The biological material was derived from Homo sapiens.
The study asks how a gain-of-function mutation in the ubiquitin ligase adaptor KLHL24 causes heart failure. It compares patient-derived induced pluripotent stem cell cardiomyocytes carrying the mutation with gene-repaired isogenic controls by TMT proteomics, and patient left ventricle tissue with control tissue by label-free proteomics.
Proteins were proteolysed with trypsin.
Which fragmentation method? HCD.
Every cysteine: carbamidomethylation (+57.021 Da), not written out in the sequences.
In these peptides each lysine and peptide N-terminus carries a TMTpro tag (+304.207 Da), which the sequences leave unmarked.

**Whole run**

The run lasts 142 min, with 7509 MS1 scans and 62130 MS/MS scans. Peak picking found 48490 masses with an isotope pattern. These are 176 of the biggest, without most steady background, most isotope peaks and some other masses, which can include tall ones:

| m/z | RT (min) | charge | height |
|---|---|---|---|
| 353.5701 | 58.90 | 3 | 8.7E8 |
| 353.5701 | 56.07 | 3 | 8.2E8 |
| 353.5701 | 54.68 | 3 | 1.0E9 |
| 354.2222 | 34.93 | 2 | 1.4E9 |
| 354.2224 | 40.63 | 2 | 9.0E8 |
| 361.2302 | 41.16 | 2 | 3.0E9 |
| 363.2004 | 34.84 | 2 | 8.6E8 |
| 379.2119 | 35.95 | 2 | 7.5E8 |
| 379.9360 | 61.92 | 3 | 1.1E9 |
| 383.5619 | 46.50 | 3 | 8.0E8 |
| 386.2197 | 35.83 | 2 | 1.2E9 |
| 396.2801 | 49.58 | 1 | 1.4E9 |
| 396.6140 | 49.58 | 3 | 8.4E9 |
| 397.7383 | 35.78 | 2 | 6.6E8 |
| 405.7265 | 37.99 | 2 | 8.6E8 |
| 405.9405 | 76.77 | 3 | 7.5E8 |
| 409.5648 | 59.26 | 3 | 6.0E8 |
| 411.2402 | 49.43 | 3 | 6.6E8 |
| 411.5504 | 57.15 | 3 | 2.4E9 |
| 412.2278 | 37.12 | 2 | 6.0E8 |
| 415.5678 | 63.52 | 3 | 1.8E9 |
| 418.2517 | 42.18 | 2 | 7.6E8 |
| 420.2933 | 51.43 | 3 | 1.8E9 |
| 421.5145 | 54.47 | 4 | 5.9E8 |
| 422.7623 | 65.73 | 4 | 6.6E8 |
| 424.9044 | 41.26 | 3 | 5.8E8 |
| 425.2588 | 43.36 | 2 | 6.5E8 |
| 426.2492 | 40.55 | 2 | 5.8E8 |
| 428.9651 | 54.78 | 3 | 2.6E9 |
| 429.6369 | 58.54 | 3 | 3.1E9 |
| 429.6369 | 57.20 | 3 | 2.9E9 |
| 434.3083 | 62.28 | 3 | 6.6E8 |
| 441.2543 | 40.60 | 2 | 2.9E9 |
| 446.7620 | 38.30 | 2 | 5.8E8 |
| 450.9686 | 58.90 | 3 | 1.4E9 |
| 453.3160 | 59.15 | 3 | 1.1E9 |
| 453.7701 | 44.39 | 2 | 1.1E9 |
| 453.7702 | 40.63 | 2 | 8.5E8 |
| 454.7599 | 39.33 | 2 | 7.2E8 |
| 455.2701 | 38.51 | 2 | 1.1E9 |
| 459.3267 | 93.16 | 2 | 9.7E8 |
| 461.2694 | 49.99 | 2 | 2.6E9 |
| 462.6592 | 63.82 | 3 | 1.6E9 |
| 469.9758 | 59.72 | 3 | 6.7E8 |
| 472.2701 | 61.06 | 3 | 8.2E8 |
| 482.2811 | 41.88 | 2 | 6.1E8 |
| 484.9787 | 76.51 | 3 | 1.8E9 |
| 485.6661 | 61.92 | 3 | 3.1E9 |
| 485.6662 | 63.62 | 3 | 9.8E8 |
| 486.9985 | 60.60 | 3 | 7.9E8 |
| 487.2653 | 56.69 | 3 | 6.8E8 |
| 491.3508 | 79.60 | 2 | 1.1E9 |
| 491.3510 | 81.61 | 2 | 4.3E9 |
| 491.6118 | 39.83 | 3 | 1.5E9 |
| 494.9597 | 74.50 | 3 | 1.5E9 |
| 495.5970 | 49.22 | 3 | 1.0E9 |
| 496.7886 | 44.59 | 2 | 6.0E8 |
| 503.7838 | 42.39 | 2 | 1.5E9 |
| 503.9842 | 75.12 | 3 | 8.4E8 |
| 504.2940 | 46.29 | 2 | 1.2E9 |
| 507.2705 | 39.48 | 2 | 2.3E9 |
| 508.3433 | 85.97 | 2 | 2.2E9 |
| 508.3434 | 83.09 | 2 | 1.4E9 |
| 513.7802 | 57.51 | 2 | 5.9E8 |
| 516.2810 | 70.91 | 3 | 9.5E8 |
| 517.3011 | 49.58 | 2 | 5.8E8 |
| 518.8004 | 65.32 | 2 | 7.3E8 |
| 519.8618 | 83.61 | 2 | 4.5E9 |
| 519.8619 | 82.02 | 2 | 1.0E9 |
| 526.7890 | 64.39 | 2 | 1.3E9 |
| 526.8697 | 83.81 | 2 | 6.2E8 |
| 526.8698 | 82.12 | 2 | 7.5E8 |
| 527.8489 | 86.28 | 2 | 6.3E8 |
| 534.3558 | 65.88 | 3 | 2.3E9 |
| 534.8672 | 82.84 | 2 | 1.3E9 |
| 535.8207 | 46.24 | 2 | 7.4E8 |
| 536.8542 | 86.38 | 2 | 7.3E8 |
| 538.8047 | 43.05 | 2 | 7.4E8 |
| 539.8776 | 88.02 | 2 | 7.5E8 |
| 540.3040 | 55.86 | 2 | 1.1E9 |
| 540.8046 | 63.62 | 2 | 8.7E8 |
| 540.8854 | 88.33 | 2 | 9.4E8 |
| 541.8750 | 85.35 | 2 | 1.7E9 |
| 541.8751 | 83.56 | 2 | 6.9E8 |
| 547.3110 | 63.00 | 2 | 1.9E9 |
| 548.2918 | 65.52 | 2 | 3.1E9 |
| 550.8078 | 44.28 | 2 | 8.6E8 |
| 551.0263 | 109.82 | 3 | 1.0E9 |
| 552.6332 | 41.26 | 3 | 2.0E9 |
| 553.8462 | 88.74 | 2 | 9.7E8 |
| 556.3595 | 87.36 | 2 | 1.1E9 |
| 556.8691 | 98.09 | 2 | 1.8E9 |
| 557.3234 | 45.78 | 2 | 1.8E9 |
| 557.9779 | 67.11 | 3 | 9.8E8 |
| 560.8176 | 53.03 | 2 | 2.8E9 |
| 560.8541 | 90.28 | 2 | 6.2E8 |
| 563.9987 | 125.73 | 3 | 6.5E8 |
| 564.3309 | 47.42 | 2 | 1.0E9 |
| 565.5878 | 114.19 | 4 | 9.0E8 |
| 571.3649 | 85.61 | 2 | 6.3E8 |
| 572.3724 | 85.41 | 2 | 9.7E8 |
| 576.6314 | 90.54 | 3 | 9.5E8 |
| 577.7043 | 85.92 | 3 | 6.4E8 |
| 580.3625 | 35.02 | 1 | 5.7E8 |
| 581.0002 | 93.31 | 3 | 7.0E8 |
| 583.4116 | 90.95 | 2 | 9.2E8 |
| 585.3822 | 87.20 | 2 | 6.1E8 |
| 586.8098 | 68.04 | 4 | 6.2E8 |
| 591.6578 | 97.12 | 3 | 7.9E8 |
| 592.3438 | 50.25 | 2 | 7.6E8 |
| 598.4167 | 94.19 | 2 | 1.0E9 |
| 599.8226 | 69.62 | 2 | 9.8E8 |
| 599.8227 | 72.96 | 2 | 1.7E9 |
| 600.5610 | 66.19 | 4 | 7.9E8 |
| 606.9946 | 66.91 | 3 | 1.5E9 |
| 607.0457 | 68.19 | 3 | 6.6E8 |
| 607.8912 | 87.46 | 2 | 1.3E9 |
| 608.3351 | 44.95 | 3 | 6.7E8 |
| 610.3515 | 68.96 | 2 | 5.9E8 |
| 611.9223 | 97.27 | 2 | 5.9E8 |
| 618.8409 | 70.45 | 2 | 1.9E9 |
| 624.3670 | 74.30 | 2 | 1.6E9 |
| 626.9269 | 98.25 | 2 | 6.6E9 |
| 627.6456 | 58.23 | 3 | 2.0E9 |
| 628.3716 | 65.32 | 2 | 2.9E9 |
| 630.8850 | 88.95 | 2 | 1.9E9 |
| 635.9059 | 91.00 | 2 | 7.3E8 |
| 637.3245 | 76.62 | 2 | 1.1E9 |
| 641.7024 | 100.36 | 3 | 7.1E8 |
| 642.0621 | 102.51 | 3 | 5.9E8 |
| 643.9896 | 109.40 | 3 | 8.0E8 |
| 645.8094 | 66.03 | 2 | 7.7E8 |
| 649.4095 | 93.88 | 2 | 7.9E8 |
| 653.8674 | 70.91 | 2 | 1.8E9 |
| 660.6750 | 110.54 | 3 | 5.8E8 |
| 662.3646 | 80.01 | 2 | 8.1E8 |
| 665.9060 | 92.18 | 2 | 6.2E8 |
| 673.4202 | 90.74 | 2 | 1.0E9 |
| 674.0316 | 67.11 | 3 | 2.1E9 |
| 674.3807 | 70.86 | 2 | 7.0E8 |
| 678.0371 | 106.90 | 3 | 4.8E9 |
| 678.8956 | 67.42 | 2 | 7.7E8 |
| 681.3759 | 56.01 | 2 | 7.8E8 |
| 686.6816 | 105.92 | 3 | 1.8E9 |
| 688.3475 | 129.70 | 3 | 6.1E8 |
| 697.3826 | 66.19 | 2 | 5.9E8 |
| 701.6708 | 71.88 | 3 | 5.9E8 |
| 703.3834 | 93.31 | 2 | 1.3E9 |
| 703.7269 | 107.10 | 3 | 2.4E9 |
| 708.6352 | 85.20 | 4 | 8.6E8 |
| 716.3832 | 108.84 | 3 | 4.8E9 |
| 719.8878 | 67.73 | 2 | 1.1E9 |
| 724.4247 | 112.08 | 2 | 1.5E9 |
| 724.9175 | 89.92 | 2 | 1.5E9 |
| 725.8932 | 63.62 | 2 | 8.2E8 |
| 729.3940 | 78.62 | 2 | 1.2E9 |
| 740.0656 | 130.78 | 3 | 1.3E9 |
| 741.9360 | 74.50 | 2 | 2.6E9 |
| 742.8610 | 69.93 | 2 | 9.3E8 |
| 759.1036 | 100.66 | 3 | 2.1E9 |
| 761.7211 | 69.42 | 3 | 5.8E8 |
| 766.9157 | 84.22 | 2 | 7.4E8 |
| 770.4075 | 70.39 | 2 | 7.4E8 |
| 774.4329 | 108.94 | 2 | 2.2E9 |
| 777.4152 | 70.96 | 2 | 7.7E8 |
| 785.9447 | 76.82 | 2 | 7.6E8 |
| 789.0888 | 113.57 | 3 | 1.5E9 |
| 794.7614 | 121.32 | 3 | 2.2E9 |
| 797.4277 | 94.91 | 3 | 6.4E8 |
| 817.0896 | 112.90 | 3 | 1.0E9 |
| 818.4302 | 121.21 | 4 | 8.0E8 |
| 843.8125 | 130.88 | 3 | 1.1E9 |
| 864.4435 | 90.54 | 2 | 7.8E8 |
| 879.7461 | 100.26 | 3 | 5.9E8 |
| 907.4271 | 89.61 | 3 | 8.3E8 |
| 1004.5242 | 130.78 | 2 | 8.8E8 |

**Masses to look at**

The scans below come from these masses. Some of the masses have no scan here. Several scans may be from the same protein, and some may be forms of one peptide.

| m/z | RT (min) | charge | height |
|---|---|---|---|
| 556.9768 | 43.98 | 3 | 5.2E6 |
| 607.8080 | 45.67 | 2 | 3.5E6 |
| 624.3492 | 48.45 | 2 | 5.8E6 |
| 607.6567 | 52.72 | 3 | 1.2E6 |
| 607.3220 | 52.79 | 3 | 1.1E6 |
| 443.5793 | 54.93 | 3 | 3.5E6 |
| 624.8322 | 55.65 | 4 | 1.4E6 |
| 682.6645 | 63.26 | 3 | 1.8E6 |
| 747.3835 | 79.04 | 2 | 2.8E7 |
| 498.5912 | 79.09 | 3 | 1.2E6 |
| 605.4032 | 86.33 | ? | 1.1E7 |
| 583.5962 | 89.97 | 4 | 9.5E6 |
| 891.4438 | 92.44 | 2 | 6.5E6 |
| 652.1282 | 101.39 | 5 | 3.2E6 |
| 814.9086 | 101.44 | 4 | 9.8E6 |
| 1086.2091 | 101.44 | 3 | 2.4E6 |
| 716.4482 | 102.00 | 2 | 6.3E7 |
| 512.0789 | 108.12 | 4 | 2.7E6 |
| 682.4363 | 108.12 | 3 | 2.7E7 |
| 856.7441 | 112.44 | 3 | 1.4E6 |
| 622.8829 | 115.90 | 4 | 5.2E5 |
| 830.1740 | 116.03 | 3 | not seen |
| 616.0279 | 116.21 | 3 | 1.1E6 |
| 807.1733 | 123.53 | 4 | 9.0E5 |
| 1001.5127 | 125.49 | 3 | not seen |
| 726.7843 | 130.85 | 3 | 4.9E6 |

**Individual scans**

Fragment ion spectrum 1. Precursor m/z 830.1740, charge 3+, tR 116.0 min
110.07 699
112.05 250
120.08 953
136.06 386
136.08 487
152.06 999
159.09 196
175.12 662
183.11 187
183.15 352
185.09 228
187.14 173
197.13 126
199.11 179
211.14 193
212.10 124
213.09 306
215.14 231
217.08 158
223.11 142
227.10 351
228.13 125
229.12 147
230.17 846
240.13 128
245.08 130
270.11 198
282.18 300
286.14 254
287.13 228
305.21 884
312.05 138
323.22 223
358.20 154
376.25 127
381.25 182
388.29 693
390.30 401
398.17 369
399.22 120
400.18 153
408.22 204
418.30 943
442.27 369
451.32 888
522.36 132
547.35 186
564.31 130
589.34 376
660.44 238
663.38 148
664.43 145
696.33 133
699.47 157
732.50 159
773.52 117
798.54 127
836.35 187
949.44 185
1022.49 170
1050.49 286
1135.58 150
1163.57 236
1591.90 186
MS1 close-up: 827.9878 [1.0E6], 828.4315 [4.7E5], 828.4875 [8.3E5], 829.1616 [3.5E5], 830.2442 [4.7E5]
Fragment ions: [(175.12, "y(1)"), (664.43, "y(3)"), (1591.90, "y(12)"), (418.30, "b(1)"), (699.47, "b(4)"), (798.54, "b(5)"), (390.30, "a(1)"), (305.21, "cleaved tag")]
Best candidate: LPLAVVGSNTIIEVNGKR (confidence 90%)

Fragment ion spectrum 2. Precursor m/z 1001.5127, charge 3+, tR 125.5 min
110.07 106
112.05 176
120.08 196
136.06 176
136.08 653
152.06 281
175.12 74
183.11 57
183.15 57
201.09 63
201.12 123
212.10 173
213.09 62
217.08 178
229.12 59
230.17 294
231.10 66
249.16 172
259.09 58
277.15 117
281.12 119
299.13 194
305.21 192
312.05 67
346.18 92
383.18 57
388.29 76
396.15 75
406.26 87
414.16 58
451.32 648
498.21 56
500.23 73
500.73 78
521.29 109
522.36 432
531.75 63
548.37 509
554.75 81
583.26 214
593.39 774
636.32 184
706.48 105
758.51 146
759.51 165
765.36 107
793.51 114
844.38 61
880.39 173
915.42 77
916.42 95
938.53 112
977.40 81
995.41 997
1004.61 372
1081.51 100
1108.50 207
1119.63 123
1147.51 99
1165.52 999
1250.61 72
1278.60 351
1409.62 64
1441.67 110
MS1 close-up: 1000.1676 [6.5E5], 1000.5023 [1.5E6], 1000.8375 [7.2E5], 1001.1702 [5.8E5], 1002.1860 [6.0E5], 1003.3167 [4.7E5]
Fragment ions: [(451.32, "y(1)"), (522.36, "y(2)"), (593.39, "y(3)"), (706.48, "y(4)"), (793.51, "y(5)"), (1004.61, "y(7)"), (1119.63, "y(8)"), (406.26, "b(1)"), (521.29, "b(2)"), (636.32, "b(3)"), (765.36, "b(4)"), (880.39, "b(5)"), (995.41, "b(6)"), (1108.50, "b(7)"), (1165.52, "b(8)"), (1278.60, "b(9)"), (1441.67, "b(10)"), (977.40, "b(6)-H2O"), (1147.51, "b(8)-H2O"), (1250.61, "a(9)"), (183.11, "internal IS-H2O"), (201.12, "internal IS"), (212.10, "internal PN"), (213.09, "internal DP"), (217.08, "internal SE"), (229.12, "internal DI"), (249.16, "internal IY-CO"), (277.15, "internal IY"), (281.12, "internal PNS-H2O"), (299.13, "internal PNS"), (414.16, "internal DPNS"), (136.08, "imm Y"), (305.21, "cleaved tag")]
Best candidate: TDDEDDIGIYISEIDPNSIAAK (confidence 99%)

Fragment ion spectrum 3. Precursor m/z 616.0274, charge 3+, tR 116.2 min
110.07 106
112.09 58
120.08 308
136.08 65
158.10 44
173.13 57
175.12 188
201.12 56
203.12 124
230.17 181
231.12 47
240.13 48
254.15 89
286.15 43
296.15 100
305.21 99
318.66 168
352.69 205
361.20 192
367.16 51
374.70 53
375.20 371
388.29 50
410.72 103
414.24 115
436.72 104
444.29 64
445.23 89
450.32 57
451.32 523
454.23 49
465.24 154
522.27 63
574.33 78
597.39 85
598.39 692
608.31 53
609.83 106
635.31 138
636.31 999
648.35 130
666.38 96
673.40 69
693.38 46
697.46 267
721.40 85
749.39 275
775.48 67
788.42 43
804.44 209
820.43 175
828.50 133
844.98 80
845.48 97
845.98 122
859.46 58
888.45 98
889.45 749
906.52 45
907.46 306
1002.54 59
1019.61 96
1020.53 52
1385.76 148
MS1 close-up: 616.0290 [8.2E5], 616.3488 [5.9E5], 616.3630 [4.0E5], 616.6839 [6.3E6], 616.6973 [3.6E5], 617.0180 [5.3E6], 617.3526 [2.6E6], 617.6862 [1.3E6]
Fragment ions: [(175.12, "y(1)"), (775.48, "y(6)"), (906.52, "y(7)"), (1019.61, "y(8)"), (1385.76, "y(12)"), (693.38, "y(12)^2+"), (414.24, "b(5)^2+"), (609.83, "b(8)^2+"), (666.38, "b(9)^2+"), (286.15, "y(2)-NH3"), (112.09, "imm R-NH3"), (120.08, "imm F"), (305.21, "cleaved tag")]
Best candidate: RPPGDIMFLLVQR (confidence 90%)
Another precursor seems to contribute: CGNIASIMVFK [z=3] - y(1) 451.32, b(2) 522.27, y(2) 598.39, b(3) 636.31, y(3) 697.46, b(4) 749.39, b(5) 820.43, y(4) 828.50, b(6) 907.46

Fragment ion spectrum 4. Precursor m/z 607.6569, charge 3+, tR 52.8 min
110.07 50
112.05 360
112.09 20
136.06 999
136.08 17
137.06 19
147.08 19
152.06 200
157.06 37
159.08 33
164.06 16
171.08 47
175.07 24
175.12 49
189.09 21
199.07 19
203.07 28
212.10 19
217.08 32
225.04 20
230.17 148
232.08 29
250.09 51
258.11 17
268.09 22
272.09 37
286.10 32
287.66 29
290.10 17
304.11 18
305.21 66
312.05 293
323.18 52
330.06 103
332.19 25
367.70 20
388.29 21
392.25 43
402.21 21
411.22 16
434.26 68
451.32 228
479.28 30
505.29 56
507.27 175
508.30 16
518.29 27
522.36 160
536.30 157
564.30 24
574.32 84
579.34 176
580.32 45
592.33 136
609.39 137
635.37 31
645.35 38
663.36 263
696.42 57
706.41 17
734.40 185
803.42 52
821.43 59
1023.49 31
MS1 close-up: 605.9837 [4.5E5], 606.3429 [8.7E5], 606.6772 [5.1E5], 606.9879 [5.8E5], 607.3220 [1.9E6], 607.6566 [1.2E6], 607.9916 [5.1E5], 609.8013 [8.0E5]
Fragment ions: [(451.32, "y(1)"), (522.36, "y(2)"), (609.39, "y(3)"), (696.42, "y(4)"), (434.26, "b(1)"), (505.29, "b(2)"), (592.33, "b(3)"), (663.36, "b(4)"), (734.40, "b(5)"), (821.43, "b(6)"), (1023.49, "b(8)"), (574.32, "b(3)-H2O"), (645.35, "b(4)-H2O"), (803.42, "b(6)-H2O"), (635.37, "a(4)"), (706.41, "a(5)"), (272.09, "internal SSD-H2O"), (286.10, "internal SDT-H2O"), (290.10, "internal SSD"), (304.11, "internal SDT"), (305.21, "cleaved tag")]
Best candidate: EASAASSDTSSAK isolated at M+1 (confidence 99%)

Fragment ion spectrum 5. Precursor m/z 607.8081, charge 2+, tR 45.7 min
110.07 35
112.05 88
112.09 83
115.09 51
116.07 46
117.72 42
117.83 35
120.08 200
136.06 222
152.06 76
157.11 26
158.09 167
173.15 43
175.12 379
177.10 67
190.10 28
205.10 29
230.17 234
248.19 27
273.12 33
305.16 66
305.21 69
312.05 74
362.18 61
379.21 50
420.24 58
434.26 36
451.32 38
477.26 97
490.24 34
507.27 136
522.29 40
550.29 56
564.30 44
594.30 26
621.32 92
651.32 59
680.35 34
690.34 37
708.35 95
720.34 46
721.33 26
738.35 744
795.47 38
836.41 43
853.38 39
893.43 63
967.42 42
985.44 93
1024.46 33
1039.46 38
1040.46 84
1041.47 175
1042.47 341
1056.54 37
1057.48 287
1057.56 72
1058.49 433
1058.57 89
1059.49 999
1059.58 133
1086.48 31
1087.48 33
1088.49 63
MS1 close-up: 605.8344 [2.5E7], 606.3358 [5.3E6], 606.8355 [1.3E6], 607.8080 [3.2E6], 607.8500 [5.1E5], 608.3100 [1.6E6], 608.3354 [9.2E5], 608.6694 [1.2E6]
Fragment ions: [(175.12, "y(1)"), (379.21, "y(3)"), (507.27, "y(4)"), (594.30, "y(5)"), (651.32, "y(6)"), (738.35, "y(7)"), (853.38, "y(8)"), (477.26, "b(2)"), (564.30, "b(3)"), (621.32, "b(4)"), (708.35, "b(5)"), (836.41, "b(6)"), (893.43, "b(7)"), (157.11, "y(1)-H2O"), (158.09, "y(1)-NH3"), (305.16, "y(2)-NH3"), (362.18, "y(3)-NH3"), (490.24, "y(4)-NH3"), (720.34, "y(7)-H2O"), (721.33, "y(7)-NH3"), (690.34, "b(5)-H2O"), (680.35, "a(5)"), (273.12, "internal GSQ"), (112.09, "imm R-NH3"), (120.08, "imm F"), (305.21, "cleaved tag")]
Best candidate: GDSGSQGFR (confidence 99%)

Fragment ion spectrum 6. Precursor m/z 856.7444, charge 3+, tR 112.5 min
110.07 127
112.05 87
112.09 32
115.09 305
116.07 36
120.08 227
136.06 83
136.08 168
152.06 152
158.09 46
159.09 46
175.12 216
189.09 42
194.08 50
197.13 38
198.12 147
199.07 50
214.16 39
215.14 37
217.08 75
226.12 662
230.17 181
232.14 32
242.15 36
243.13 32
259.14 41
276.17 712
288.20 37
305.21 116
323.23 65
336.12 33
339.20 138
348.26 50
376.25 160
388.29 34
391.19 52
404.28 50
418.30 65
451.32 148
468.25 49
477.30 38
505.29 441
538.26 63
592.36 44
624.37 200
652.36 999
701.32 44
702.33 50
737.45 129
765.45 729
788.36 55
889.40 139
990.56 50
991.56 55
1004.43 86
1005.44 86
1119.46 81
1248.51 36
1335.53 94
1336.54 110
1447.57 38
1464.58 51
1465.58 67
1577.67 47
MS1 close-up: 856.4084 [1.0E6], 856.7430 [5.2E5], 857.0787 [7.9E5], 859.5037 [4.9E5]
Fragment ions: [(175.12, "y(1)"), (276.17, "y(2)"), (391.19, "y(3)"), (538.26, "y(4)"), (701.32, "y(5)"), (788.36, "y(6)"), (889.40, "y(7)"), (1004.43, "y(8)"), (1119.46, "y(9)"), (1248.51, "y(10)"), (1335.53, "y(11)"), (1464.58, "y(12)"), (1577.67, "y(13)"), (376.25, "b(1)"), (505.29, "b(2)"), (652.36, "b(3)"), (765.45, "b(4)"), (990.56, "b(6)"), (158.09, "y(1)-NH3"), (259.14, "y(2)-NH3"), (348.26, "a(1)"), (477.30, "a(2)"), (624.37, "a(3)"), (737.45, "a(4)"), (189.09, "internal TS"), (198.12, "internal PQ-CO"), (199.07, "internal ES-H2O"), (214.16, "internal QL-CO"), (215.14, "internal LE-CO"), (217.08, "internal ES"), (226.12, "internal PQ"), (242.15, "internal QL"), (243.13, "internal LE"), (339.20, "internal IPQ"), (468.25, "internal PQLE"), (112.09, "imm R-NH3"), (120.08, "imm F"), (136.08, "imm Y"), (305.21, "cleaved tag"), (702.33, "y(5) iso1"), (991.56, "b(6) iso1"), (1005.44, "y(8) iso1"), (1336.54, "y(11) iso1"), (1465.58, "y(12) iso1")]
Best candidate: AEFIPQLESEDDTSYFDTR isolated at M+1 (confidence 99%)

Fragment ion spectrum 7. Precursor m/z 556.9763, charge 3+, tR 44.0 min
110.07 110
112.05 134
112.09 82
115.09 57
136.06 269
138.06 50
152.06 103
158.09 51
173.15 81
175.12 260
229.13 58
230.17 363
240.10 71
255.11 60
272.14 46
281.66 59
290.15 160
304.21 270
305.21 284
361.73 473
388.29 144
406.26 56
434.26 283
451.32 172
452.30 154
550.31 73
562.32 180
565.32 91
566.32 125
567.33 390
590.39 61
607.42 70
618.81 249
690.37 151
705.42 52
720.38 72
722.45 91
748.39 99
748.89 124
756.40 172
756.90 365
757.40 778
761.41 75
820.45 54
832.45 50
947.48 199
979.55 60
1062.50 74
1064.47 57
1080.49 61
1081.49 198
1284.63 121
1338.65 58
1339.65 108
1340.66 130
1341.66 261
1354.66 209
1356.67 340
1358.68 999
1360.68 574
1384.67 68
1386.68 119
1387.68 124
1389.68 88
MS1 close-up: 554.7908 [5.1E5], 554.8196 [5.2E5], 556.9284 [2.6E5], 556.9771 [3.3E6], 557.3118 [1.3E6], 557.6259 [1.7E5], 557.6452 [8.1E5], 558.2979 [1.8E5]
Fragment ions: [(451.32, "y(1)"), (607.42, "y(2)"), (304.21, "y(2)^2+"), (722.45, "y(3)"), (361.73, "y(3)^2+"), (979.55, "y(6)"), (434.26, "b(1)"), (562.32, "b(2)"), (690.37, "b(3)"), (761.41, "b(4)"), (832.45, "b(5)"), (947.48, "b(6)"), (1062.50, "b(7)"), (590.39, "y(2)-NH3"), (705.42, "y(3)-NH3"), (820.45, "y(4)-NH3"), (406.26, "a(1)"), (112.09, "imm R-NH3"), (305.21, "cleaved tag")]
Best candidate: EQQAADDRK (confidence 99%)

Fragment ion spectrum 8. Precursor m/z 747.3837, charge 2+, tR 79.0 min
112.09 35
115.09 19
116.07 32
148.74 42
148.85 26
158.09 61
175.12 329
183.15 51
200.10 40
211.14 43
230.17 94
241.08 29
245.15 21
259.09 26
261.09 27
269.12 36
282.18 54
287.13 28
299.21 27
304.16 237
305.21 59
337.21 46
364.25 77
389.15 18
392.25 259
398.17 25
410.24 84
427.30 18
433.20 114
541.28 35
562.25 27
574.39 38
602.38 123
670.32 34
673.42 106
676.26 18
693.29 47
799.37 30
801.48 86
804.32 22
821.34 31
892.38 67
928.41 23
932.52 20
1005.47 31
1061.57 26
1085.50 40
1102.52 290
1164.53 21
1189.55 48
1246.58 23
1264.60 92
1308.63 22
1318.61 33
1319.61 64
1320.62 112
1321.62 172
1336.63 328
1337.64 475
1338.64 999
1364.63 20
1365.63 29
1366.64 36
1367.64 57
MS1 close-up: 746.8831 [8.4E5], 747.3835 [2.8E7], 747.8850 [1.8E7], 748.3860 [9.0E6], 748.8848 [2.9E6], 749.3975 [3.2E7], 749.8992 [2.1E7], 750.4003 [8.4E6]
Fragment ions: [(175.12, "y(1)"), (304.16, "y(2)"), (433.20, "y(3)"), (562.25, "y(4)"), (693.29, "y(5)"), (821.34, "y(6)"), (892.38, "y(7)"), (1005.47, "y(8)"), (1102.52, "y(9)"), (392.25, "b(1)"), (602.38, "b(3)"), (673.42, "b(4)"), (801.48, "b(5)"), (932.52, "b(6)"), (1061.57, "b(7)"), (158.09, "y(1)-NH3"), (287.13, "y(2)-NH3"), (676.26, "y(5)-NH3"), (804.32, "y(6)-NH3"), (1085.50, "y(9)-NH3"), (364.25, "a(1)"), (574.39, "a(3)"), (282.18, "internal PLA"), (389.15, "internal QME"), (410.24, "internal PLAQ"), (541.28, "internal PLAQM"), (670.32, "internal PLAQME"), (112.09, "imm R-NH3"), (305.21, "cleaved tag")]
Best candidate: SPLAQMEEER (confidence 99%)

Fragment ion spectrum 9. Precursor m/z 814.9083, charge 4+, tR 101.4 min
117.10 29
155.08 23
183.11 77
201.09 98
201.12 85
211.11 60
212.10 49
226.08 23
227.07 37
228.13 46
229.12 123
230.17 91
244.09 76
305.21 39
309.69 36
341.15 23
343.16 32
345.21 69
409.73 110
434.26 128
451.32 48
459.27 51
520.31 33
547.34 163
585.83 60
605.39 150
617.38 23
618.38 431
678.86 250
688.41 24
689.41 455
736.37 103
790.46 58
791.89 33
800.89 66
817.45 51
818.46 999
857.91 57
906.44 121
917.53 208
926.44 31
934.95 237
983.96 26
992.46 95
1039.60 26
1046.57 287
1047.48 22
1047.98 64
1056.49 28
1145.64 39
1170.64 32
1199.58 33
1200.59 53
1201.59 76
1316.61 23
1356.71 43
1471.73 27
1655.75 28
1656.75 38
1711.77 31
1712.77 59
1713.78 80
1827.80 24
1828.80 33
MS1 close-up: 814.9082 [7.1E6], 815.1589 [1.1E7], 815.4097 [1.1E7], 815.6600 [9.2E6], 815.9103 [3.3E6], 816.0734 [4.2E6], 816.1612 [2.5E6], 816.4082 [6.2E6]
Fragment ions: [(451.32, "y(1)"), (605.39, "y(3)"), (1039.60, "y(6)"), (520.31, "y(6)^2+"), (1170.64, "y(7)"), (585.83, "y(7)^2+"), (1356.71, "y(9)"), (678.86, "y(9)^2+"), (1471.73, "y(10)"), (736.37, "y(10)^2+"), (800.89, "y(11)^2+"), (857.91, "y(12)^2+"), (906.44, "y(13)^2+"), (934.95, "y(14)^2+"), (992.46, "y(15)^2+"), (1056.49, "y(16)^2+"), (434.26, "b(1)"), (547.34, "b(2)"), (618.38, "b(3)"), (689.41, "b(4)"), (818.46, "b(5)"), (917.53, "b(6)"), (1046.57, "b(7)"), (1145.64, "b(8)"), (791.89, "y(11)-H2O^2+"), (926.44, "y(14)-NH3^2+"), (983.96, "y(15)-NH3^2+"), (1047.48, "y(16)-H2O^2+"), (1047.98, "y(16)-NH3^2+"), (790.46, "a(5)"), (155.08, "internal GP"), (201.09, "internal AE"), (201.12, "internal EV-CO"), (211.11, "internal EV-H2O"), (212.10, "internal PN"), (228.13, "internal VQ"), (229.12, "internal EV"), (244.09, "internal QD"), (341.15, "internal PNE"), (343.16, "internal VQD"), (305.21, "cleaved tag")]
Best candidate: ELAAEVEVQDGPNEDGEMFMRPGK (confidence 99%)

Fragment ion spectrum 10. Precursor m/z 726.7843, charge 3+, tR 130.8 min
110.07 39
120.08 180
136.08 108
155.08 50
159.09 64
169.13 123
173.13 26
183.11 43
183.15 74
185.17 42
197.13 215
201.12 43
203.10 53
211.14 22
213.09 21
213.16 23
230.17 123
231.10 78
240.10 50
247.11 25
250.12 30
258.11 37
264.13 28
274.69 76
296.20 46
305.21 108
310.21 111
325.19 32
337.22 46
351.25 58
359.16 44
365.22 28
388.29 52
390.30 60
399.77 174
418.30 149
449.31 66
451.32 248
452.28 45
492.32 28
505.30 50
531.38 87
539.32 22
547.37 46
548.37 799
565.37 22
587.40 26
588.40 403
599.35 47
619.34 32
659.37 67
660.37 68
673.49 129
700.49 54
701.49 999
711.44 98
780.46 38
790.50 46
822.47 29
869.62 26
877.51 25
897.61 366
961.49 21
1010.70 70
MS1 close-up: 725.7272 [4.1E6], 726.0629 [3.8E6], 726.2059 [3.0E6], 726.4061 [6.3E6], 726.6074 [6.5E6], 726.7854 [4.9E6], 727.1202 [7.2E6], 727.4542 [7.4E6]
Fragment ions: [(451.32, "y(1)"), (548.37, "y(2)"), (274.69, "y(2)^2+"), (711.44, "y(3)"), (418.30, "b(1)"), (531.38, "b(2)"), (588.40, "b(3)"), (701.49, "b(4)"), (897.61, "b(6)"), (1010.70, "b(7)"), (822.47, "y(4)-NH3"), (390.30, "a(1)"), (673.49, "a(4)"), (869.62, "a(6)"), (169.13, "internal PV-CO"), (173.13, "internal VT-CO"), (183.11, "internal VT-H2O"), (183.15, "internal IP-CO"), (185.17, "internal VI-CO"), (197.13, "internal PV"), (201.12, "internal VT"), (203.10, "internal TE-CO"), (211.14, "internal IP"), (213.09, "internal TE-H2O"), (213.16, "internal VI"), (231.10, "internal TE"), (240.10, "internal EQ-H2O"), (258.11, "internal EQ"), (310.21, "internal IPV"), (359.16, "internal TEQ"), (136.08, "imm Y"), (305.21, "cleaved tag")]
Best candidate: ILGIPVIVTEQYPK (confidence 99%)

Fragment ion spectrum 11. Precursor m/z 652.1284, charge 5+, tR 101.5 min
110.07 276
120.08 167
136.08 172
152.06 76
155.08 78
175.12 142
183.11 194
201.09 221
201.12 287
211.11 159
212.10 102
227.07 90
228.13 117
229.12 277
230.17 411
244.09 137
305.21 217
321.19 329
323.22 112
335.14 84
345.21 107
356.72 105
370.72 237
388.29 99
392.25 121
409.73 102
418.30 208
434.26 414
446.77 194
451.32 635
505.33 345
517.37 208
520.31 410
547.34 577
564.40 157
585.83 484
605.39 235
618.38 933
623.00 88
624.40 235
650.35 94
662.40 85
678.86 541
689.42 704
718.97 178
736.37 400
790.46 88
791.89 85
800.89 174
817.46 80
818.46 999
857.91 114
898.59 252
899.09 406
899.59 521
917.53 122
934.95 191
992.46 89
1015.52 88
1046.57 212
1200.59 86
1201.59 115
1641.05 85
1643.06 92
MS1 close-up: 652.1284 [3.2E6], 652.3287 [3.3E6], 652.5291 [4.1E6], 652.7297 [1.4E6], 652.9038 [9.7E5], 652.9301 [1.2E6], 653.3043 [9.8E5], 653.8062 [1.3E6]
The same neutral mass as scan 9, at another charge and at about the same time. Shared peaks include scan 9's y(6)^2+, y(7)^2+, y(9)^2+, y(10)^2+, y(11)^2+, y(12)^2+, y(14)^2+ and y(15)^2+.
Fragment ions: [(451.32, "y(1)"), (605.39, "y(3)"), (446.77, "y(5)^2+"), (520.31, "y(6)^2+"), (585.83, "y(7)^2+"), (650.35, "y(8)^2+"), (678.86, "y(9)^2+"), (736.37, "y(10)^2+"), (800.89, "y(11)^2+"), (857.91, "y(12)^2+"), (934.95, "y(14)^2+"), (992.46, "y(15)^2+"), (434.26, "b(1)"), (547.34, "b(2)"), (618.38, "b(3)"), (689.42, "b(4)"), (818.46, "b(5)"), (917.53, "b(6)"), (1046.57, "b(7)"), (791.89, "y(11)-H2O^2+"), (790.46, "a(5)"), (155.08, "internal GP"), (201.09, "internal AE"), (201.12, "internal EV-CO"), (211.11, "internal EV-H2O"), (212.10, "internal PN"), (228.13, "internal VQ"), (229.12, "internal EV"), (244.09, "internal QD"), (120.08, "imm F"), (305.21, "cleaved tag")]
Best candidate: ELAAEVEVQDGPNEDGEMFMRPGK (confidence 99%)

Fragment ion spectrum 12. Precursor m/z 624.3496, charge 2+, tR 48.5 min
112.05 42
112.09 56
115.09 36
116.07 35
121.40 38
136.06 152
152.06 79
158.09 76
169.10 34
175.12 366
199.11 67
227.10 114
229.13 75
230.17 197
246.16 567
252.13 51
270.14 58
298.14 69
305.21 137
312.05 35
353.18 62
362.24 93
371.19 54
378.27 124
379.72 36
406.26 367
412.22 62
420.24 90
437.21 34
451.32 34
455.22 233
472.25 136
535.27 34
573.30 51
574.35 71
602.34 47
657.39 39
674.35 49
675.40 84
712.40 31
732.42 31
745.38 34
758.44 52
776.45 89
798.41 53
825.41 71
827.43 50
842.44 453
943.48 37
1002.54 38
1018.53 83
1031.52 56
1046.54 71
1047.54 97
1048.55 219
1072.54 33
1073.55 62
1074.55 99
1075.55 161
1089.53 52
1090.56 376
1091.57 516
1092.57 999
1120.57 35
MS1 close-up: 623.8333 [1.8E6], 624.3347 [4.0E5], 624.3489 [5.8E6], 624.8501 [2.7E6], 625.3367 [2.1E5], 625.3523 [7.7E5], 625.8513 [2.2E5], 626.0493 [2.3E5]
Fragment ions: [(175.12, "y(1)"), (246.16, "y(2)"), (472.25, "y(4)"), (573.30, "y(5)"), (674.35, "y(6)"), (745.38, "y(7)"), (842.44, "y(8)"), (406.26, "b(1)"), (574.35, "b(3)"), (675.40, "b(4)"), (776.45, "b(5)"), (1002.54, "b(7)"), (158.09, "y(1)-NH3"), (229.13, "y(2)-NH3"), (455.22, "y(4)-NH3"), (825.41, "y(8)-NH3"), (657.39, "b(4)-H2O"), (758.44, "b(5)-H2O"), (378.27, "a(1)"), (252.13, "internal PAT-H2O"), (270.14, "internal PAT"), (298.14, "internal PEA"), (371.19, "internal PATT"), (112.09, "imm R-NH3"), (305.21, "cleaved tag")]
Best candidate: TPATTPEAR (confidence 99%)

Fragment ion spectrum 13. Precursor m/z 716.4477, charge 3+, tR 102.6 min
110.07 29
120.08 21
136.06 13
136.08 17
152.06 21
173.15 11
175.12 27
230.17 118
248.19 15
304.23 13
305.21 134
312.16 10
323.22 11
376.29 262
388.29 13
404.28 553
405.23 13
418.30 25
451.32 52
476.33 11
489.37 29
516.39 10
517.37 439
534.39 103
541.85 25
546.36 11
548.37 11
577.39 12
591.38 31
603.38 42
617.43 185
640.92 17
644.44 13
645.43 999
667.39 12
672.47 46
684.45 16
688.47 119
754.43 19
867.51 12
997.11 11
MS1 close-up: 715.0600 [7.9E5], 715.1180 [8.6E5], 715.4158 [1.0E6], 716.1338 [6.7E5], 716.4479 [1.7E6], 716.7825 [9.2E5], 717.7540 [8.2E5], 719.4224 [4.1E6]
Fragment ions: [(451.32, "y(1)"), (667.39, "y(3)"), (754.43, "y(4)"), (867.51, "y(5)"), (476.33, "b(3)^2+"), (541.85, "b(4)^2+"), (591.38, "b(5)^2+"), (640.92, "b(6)^2+"), (305.21, "cleaved tag")]
Best candidate: KLTMVVLSSEK (confidence 90%)

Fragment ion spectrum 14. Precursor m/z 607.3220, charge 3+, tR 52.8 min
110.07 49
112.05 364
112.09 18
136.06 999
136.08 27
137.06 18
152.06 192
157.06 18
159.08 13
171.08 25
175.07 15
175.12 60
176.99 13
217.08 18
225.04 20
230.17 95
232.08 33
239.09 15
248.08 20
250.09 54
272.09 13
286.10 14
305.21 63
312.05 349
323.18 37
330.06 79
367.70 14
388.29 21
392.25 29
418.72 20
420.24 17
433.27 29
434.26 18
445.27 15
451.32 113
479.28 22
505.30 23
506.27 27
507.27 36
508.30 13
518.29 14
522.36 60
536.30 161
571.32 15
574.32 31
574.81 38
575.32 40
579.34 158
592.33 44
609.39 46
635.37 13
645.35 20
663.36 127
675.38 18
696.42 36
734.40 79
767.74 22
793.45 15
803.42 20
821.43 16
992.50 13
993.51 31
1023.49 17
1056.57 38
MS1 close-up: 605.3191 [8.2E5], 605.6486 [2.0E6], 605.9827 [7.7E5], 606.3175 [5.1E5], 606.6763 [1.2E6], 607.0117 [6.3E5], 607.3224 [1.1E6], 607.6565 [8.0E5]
Fragment ions: [(451.32, "y(1)"), (522.36, "y(2)"), (609.39, "y(3)"), (696.42, "y(4)"), (434.26, "b(1)"), (505.30, "b(2)"), (592.33, "b(3)"), (663.36, "b(4)"), (734.40, "b(5)"), (821.43, "b(6)"), (1023.49, "b(8)"), (574.32, "b(3)-H2O"), (645.35, "b(4)-H2O"), (803.42, "b(6)-H2O"), (635.37, "a(4)"), (305.21, "cleaved tag")]
Best candidate: EASAASSDTSSAK (confidence 99%)

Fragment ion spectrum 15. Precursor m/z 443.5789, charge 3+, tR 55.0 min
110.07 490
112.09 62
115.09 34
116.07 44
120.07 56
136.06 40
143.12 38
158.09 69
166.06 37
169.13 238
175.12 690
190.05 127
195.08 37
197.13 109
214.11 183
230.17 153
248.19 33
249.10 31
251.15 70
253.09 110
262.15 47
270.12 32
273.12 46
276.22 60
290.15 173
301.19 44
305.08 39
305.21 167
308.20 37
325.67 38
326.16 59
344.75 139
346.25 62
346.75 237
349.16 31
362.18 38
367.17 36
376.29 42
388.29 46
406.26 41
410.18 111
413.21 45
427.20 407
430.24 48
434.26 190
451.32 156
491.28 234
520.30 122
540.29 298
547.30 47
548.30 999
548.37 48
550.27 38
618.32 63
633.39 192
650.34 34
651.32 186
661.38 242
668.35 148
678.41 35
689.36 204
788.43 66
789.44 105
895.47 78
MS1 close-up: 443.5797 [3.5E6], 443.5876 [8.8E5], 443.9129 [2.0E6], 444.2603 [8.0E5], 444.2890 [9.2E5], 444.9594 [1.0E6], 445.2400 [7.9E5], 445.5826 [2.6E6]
Fragment ions: [(175.12, "y(1)"), (290.15, "y(2)"), (427.20, "y(3)"), (214.11, "y(3)^2+"), (540.29, "y(4)"), (668.35, "y(5)"), (895.47, "y(8)"), (434.26, "b(1)"), (491.28, "b(2)"), (548.30, "b(3)"), (661.38, "b(4)"), (789.44, "b(5)"), (158.09, "y(1)-NH3"), (273.12, "y(2)-NH3"), (410.18, "y(3)-NH3"), (650.34, "y(5)-H2O"), (651.32, "y(5)-NH3"), (325.67, "y(5)-H2O^2+"), (326.16, "y(5)-NH3^2+"), (406.26, "a(1)"), (633.39, "a(4)"), (251.15, "internal IH"), (253.09, "internal HD"), (110.07, "imm H"), (112.09, "imm R-NH3"), (305.21, "cleaved tag")]
Best candidate: EGGLQIHDR (confidence 99%)

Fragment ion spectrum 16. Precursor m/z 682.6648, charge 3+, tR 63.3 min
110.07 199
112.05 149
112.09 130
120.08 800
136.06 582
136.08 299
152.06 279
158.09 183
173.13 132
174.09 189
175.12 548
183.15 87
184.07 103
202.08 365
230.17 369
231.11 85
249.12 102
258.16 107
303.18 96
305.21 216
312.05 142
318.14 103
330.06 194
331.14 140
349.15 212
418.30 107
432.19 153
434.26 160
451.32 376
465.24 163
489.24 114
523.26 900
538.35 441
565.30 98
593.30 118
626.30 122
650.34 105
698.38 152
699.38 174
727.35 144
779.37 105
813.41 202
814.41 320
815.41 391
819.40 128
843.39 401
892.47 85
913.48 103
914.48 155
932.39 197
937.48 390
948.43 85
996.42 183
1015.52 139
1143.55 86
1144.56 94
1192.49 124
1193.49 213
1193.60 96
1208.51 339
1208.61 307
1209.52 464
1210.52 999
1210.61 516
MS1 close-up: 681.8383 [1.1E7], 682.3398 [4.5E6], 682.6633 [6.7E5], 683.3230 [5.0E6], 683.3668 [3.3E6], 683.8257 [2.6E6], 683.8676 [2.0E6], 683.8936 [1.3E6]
Fragment ions: [(175.12, "y(1)"), (303.18, "y(2)"), (489.24, "y(4)"), (626.30, "y(5)"), (727.35, "y(6)"), (937.48, "y(8)"), (465.24, "b(1)"), (593.30, "b(2)"), (779.37, "b(4)"), (996.42, "b(6)"), (158.09, "y(1)-NH3"), (110.07, "imm H"), (112.09, "imm R-NH3"), (305.21, "cleaved tag")]
Best candidate: CQEGCGLPLTHGEQR (confidence 99%)

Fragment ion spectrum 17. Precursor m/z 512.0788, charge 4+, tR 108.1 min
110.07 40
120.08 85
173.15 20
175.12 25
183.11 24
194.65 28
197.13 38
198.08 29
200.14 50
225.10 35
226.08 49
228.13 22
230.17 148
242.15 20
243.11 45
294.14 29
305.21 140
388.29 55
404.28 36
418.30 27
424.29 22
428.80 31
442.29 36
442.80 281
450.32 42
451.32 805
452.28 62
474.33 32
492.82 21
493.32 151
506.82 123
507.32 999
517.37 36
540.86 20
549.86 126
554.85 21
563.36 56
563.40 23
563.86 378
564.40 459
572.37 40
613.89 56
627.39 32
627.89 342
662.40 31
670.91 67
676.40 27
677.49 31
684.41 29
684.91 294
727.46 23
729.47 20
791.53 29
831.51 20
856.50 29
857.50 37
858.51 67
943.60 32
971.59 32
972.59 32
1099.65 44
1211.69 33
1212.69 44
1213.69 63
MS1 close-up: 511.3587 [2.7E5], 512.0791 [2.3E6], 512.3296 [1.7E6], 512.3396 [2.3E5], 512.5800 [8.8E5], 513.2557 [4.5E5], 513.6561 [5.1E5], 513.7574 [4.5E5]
Fragment ions: [(451.32, "y(1)"), (564.40, "y(2)"), (677.49, "y(3)"), (791.53, "y(4)"), (452.28, "b(1)"), (442.80, "b(2)^2+"), (507.32, "b(3)^2+"), (563.86, "b(4)^2+"), (627.89, "b(5)^2+"), (684.91, "b(6)^2+"), (554.85, "b(4)-H2O^2+"), (676.40, "b(6)-NH3^2+"), (424.29, "a(1)"), (200.14, "internal NL-CO"), (228.13, "internal NL"), (242.15, "internal IQ"), (243.11, "internal QN"), (120.08, "imm F"), (305.21, "cleaved tag")]
Best candidate: FKEIQNLIK (confidence 99%)

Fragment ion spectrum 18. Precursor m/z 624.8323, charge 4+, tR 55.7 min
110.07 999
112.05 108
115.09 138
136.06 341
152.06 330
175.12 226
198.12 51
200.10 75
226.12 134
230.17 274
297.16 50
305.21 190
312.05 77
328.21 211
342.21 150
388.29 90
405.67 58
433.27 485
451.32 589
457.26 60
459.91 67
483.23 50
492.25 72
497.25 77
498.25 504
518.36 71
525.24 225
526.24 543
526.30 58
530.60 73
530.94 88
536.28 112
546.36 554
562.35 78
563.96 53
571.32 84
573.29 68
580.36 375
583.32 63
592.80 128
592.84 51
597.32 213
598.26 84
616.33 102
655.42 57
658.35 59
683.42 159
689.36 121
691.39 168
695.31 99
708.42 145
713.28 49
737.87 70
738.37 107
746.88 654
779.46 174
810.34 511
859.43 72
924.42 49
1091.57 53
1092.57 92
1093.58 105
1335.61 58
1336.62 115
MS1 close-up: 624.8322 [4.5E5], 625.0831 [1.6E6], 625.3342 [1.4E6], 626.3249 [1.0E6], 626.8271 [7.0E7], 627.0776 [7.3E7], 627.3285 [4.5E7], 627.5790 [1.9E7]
Fragment ions: [(451.32, "y(1)"), (580.36, "y(2)"), (708.42, "y(3)"), (779.46, "y(4)"), (433.27, "b(1)"), (546.36, "b(2)"), (683.42, "b(3)"), (342.21, "b(3)^2+"), (526.30, "b(6)^2+"), (583.32, "b(7)^2+"), (689.36, "b(9)^2+"), (459.91, "b(9)^3+"), (746.88, "b(10)^2+"), (498.25, "b(10)^3+"), (530.60, "b(11)^3+"), (859.43, "b(12)^2+"), (573.29, "b(12)^3+"), (562.35, "y(2)-H2O"), (691.39, "y(3)-NH3"), (737.87, "b(10)-H2O^2+"), (738.37, "b(10)-NH3^2+"), (518.36, "a(2)"), (655.42, "a(3)"), (198.12, "internal PQ-CO"), (200.10, "internal QA"), (226.12, "internal PQ"), (297.16, "internal PQA"), (483.23, "internal PDRN"), (695.31, "internal PDRNPD"), (110.07, "imm H"), (305.21, "cleaved tag"), (530.94, "b(11)^3+ iso1")]
Best candidate: QLHPDRNPDDPQAQEK (confidence 99%)

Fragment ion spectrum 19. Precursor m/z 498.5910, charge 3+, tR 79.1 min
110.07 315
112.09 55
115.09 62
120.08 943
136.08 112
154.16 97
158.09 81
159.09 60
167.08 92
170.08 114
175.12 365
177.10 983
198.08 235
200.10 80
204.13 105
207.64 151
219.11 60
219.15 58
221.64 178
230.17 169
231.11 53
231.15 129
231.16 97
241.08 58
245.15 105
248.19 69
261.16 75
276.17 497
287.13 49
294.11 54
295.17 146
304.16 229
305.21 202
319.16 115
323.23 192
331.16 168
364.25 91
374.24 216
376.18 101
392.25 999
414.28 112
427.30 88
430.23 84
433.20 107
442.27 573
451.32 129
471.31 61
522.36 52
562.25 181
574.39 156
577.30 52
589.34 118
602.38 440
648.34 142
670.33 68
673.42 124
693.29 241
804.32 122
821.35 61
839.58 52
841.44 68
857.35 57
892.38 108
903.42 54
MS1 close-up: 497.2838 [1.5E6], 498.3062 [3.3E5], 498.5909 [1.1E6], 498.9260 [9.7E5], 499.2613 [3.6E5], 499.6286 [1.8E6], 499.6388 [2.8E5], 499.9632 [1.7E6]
Same neutral mass as scan 8, in a different charge state and at about the same time. The peaks in common include that scan's b(4), y(1), y(2), y(3), y(4), y(5), y(6) and y(7).
Fragment ions: [(175.12, "y(1)"), (304.16, "y(2)"), (433.20, "y(3)"), (562.25, "y(4)"), (693.29, "y(5)"), (821.35, "y(6)"), (892.38, "y(7)"), (392.25, "b(1)"), (602.38, "b(3)"), (673.42, "b(4)"), (158.09, "y(1)-NH3"), (287.13, "y(2)-NH3"), (804.32, "y(6)-NH3"), (364.25, "a(1)"), (574.39, "a(3)"), (670.33, "internal PLAQME"), (112.09, "imm R-NH3"), (305.21, "cleaved tag")]
Best candidate: SPLAQMEEER (confidence 99%)

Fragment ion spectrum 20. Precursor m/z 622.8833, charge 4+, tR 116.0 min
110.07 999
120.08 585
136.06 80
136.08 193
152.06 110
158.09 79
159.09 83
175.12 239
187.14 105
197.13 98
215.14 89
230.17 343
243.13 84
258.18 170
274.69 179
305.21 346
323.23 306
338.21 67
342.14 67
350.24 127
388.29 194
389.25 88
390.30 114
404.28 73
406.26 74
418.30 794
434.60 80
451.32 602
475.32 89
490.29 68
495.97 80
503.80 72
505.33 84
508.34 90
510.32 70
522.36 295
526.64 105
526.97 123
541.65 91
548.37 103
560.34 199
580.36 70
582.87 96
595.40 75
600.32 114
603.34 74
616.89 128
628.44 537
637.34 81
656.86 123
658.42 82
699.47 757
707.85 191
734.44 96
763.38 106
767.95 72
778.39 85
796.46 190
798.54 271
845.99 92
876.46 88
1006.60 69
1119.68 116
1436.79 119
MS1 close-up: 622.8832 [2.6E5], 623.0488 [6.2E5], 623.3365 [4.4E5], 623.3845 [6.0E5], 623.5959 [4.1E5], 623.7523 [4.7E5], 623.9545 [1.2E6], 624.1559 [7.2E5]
Same neutral mass as scan 1, in a different charge state and at about the same time. Recurring here: scan 1's b(1), b(4), b(5) and y(1).
Fragment ions: [(175.12, "y(1)"), (1006.60, "y(6)"), (503.80, "y(6)^2+"), (1119.68, "y(7)"), (560.34, "y(7)^2+"), (616.89, "y(8)^2+"), (767.95, "y(11)^2+"), (796.46, "y(12)^2+"), (845.99, "y(13)^2+"), (418.30, "b(1)"), (628.44, "b(3)"), (699.47, "b(4)"), (798.54, "b(5)"), (158.09, "y(1)-NH3"), (390.30, "a(1)"), (305.21, "cleaved tag")]
Best candidate: LPLAVVGSNTIIEVNGKR (confidence 99%)

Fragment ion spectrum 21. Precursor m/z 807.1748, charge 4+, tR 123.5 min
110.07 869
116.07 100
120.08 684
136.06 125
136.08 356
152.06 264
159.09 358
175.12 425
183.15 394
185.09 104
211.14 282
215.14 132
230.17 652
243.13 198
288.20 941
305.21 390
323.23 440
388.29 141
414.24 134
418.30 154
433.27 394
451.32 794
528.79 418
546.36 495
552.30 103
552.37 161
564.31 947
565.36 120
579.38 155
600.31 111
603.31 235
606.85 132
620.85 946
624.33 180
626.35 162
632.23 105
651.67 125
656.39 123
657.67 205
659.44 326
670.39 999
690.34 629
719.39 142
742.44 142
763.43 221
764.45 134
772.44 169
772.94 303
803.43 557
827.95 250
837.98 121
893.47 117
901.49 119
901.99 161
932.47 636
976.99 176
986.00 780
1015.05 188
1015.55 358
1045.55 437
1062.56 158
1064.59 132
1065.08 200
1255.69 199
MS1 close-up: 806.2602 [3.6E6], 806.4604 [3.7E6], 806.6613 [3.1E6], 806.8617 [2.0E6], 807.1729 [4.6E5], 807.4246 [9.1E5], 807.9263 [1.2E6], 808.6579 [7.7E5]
Fragment ions: [(175.12, "y(1)"), (288.20, "y(2)"), (603.31, "y(5)"), (690.34, "y(6)"), (803.43, "y(7)"), (932.47, "y(8)"), (1045.55, "y(9)"), (1255.69, "y(11)"), (528.79, "b(6)^2+"), (564.31, "b(7)^2+"), (620.85, "b(8)^2+"), (414.24, "b(8)^3+"), (670.39, "b(9)^2+"), (763.43, "b(10)^2+"), (827.95, "b(11)^2+"), (552.30, "b(11)^3+"), (986.00, "b(15)^2+"), (657.67, "b(15)^3+"), (976.99, "b(15)-H2O^2+"), (183.15, "internal PL-CO"), (211.14, "internal PL"), (215.14, "internal LT"), (243.13, "internal LE"), (110.07, "imm H"), (159.09, "imm W"), (305.21, "cleaved tag")]
Best candidate: REDLTHALVWEGGSDPLLELSAEDLR (confidence 99%)

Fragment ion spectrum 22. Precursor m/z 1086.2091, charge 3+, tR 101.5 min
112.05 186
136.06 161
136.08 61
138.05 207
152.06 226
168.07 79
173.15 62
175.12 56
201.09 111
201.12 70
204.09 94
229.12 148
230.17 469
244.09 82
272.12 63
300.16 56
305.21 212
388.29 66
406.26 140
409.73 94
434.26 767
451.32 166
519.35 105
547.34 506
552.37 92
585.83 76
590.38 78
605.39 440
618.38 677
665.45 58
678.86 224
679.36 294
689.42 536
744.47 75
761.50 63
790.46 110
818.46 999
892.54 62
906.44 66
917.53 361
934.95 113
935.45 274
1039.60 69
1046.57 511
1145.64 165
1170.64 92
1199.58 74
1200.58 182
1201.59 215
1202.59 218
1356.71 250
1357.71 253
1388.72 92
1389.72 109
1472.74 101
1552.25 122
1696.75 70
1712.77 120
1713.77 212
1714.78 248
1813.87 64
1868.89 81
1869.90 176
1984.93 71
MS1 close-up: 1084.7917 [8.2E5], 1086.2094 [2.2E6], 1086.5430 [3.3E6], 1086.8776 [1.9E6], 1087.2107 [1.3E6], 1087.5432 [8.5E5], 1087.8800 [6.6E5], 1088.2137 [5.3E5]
The same neutral mass as scan 11, at another charge and at about the same time. Recurring here: scan 11's b(5), b(6), b(7), y(1), y(3), y(7)^2+, y(9)^2+ and y(14)^2+.
Fragment ions: [(451.32, "y(1)"), (605.39, "y(3)"), (761.50, "y(4)"), (892.54, "y(5)"), (1039.60, "y(6)"), (1170.64, "y(7)"), (585.83, "y(7)^2+"), (1356.71, "y(9)"), (678.86, "y(9)^2+"), (906.44, "y(13)^2+"), (1868.89, "y(14)"), (934.95, "y(14)^2+"), (434.26, "b(1)"), (547.34, "b(2)"), (618.38, "b(3)"), (689.42, "b(4)"), (818.46, "b(5)"), (917.53, "b(6)"), (1046.57, "b(7)"), (1145.64, "b(8)"), (1388.72, "b(10)"), (744.47, "y(4)-NH3"), (406.26, "a(1)"), (519.35, "a(2)"), (590.38, "a(3)"), (790.46, "a(5)"), (201.09, "internal AE"), (201.12, "internal EV-CO"), (229.12, "internal EV"), (244.09, "internal QD"), (272.12, "internal AAE"), (300.16, "internal AEV"), (305.21, "cleaved tag"), (679.36, "y(9)^2+ iso1"), (1357.71, "y(9) iso1"), (1389.72, "b(10) iso1"), (1869.90, "y(14) iso1")]
Best candidate: ELAAEVEVQDGPNEDGEMFMRPGK (confidence 99%)

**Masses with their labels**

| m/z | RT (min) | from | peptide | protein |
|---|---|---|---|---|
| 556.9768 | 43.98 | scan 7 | EQQAADDRK | PDZRN3 |
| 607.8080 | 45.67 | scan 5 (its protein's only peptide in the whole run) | GDSGSQGFR | COL4A6 (rests on one peptide) |
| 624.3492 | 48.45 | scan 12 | TPATTPEAR | THOC2 |
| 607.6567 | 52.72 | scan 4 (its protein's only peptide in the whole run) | EASAASSDTSSAK isolated at M+1 | MAST4 (rests on one peptide) |
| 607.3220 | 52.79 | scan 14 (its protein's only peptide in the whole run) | EASAASSDTSSAK | MAST4 (rests on one peptide) |
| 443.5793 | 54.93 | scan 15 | EGGLQIHDR | PDZRN3 |
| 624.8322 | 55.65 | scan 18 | QLHPDRNPDDPQAQEK | DNAJB11 |
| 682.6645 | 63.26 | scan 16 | CQEGCGLPLTHGEQR | PDZRN3 |
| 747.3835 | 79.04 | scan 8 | SPLAQMEEER | SEPTIN7 |
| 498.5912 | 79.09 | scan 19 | SPLAQMEEER | SEPTIN7 |
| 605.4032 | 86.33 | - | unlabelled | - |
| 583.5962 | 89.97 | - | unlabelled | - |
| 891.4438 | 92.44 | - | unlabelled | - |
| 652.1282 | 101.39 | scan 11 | ELAAEVEVQDGPNEDGEMFMRPGK | CYC1 |
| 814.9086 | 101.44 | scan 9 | ELAAEVEVQDGPNEDGEMFMRPGK | CYC1 |
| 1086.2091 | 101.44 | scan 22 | ELAAEVEVQDGPNEDGEMFMRPGK | CYC1 |
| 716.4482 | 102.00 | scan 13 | KLTMVVLSSEK | THOC2 |
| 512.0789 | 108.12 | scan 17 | FKEIQNLIK | ISOC1 |
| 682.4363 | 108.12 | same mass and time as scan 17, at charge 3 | FKEIQNLIK | ISOC1 |
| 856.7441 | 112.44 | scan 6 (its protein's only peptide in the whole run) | AEFIPQLESEDDTSYFDTR isolated at M+1 | MAST4 (or a close relative) (rests on one peptide) |
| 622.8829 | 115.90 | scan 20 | LPLAVVGSNTIIEVNGKR | SEPTIN7 |
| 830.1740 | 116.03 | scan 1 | LPLAVVGSNTIIEVNGKR | SEPTIN7 |
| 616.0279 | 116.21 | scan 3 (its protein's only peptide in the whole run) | RPPGDIMFLLVQR | USP39 (rests on one peptide) |
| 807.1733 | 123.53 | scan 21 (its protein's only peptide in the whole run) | REDLTHALVWEGGSDPLLELSAEDLR | CEFIP (rests on one peptide) |
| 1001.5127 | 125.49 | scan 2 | TDDEDDIGIYISEIDPNSIAAK | PDZRN3 |
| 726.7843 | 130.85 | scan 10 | ILGIPVIVTEQYPK | ISOC1 |

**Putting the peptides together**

- Scans 1, 8, 19 and 20: 2 peptides of Septin-7 (SEPTIN7, Q16181). These scans cover residues 244-261 and 334-343 of its 437 residues.
- Scans 2, 7, 15 and 16: 4 peptides of E3 ubiquitin-protein ligase PDZRN3 (PDZRN3, Q9UPQ7). These scans cover residues 142-156, 295-303, 439-460 and 1005-1013 of its 1066 residues.
- Scans 4, 6 and 14: 2 peptides of Microtubule-associated serine/threonine-protein kinase 4 (MAST4, O15021). These scans cover residues 856-874 and 2474-2486 of its 2623 residues. 1 of the peptides could also come from a close relative.
- Scans 10 and 17: 2 peptides of Isochorismatase domain-containing protein 1 (ISOC1, Q96CN7). These scans cover residues 149-162 and 278-286 of its 298 residues.
- Scans 12 and 13: 2 peptides of THO complex subunit 2 (THOC2, Q8NI27). These scans cover residues 312-322 and 1285-1293 of its 1593 residues.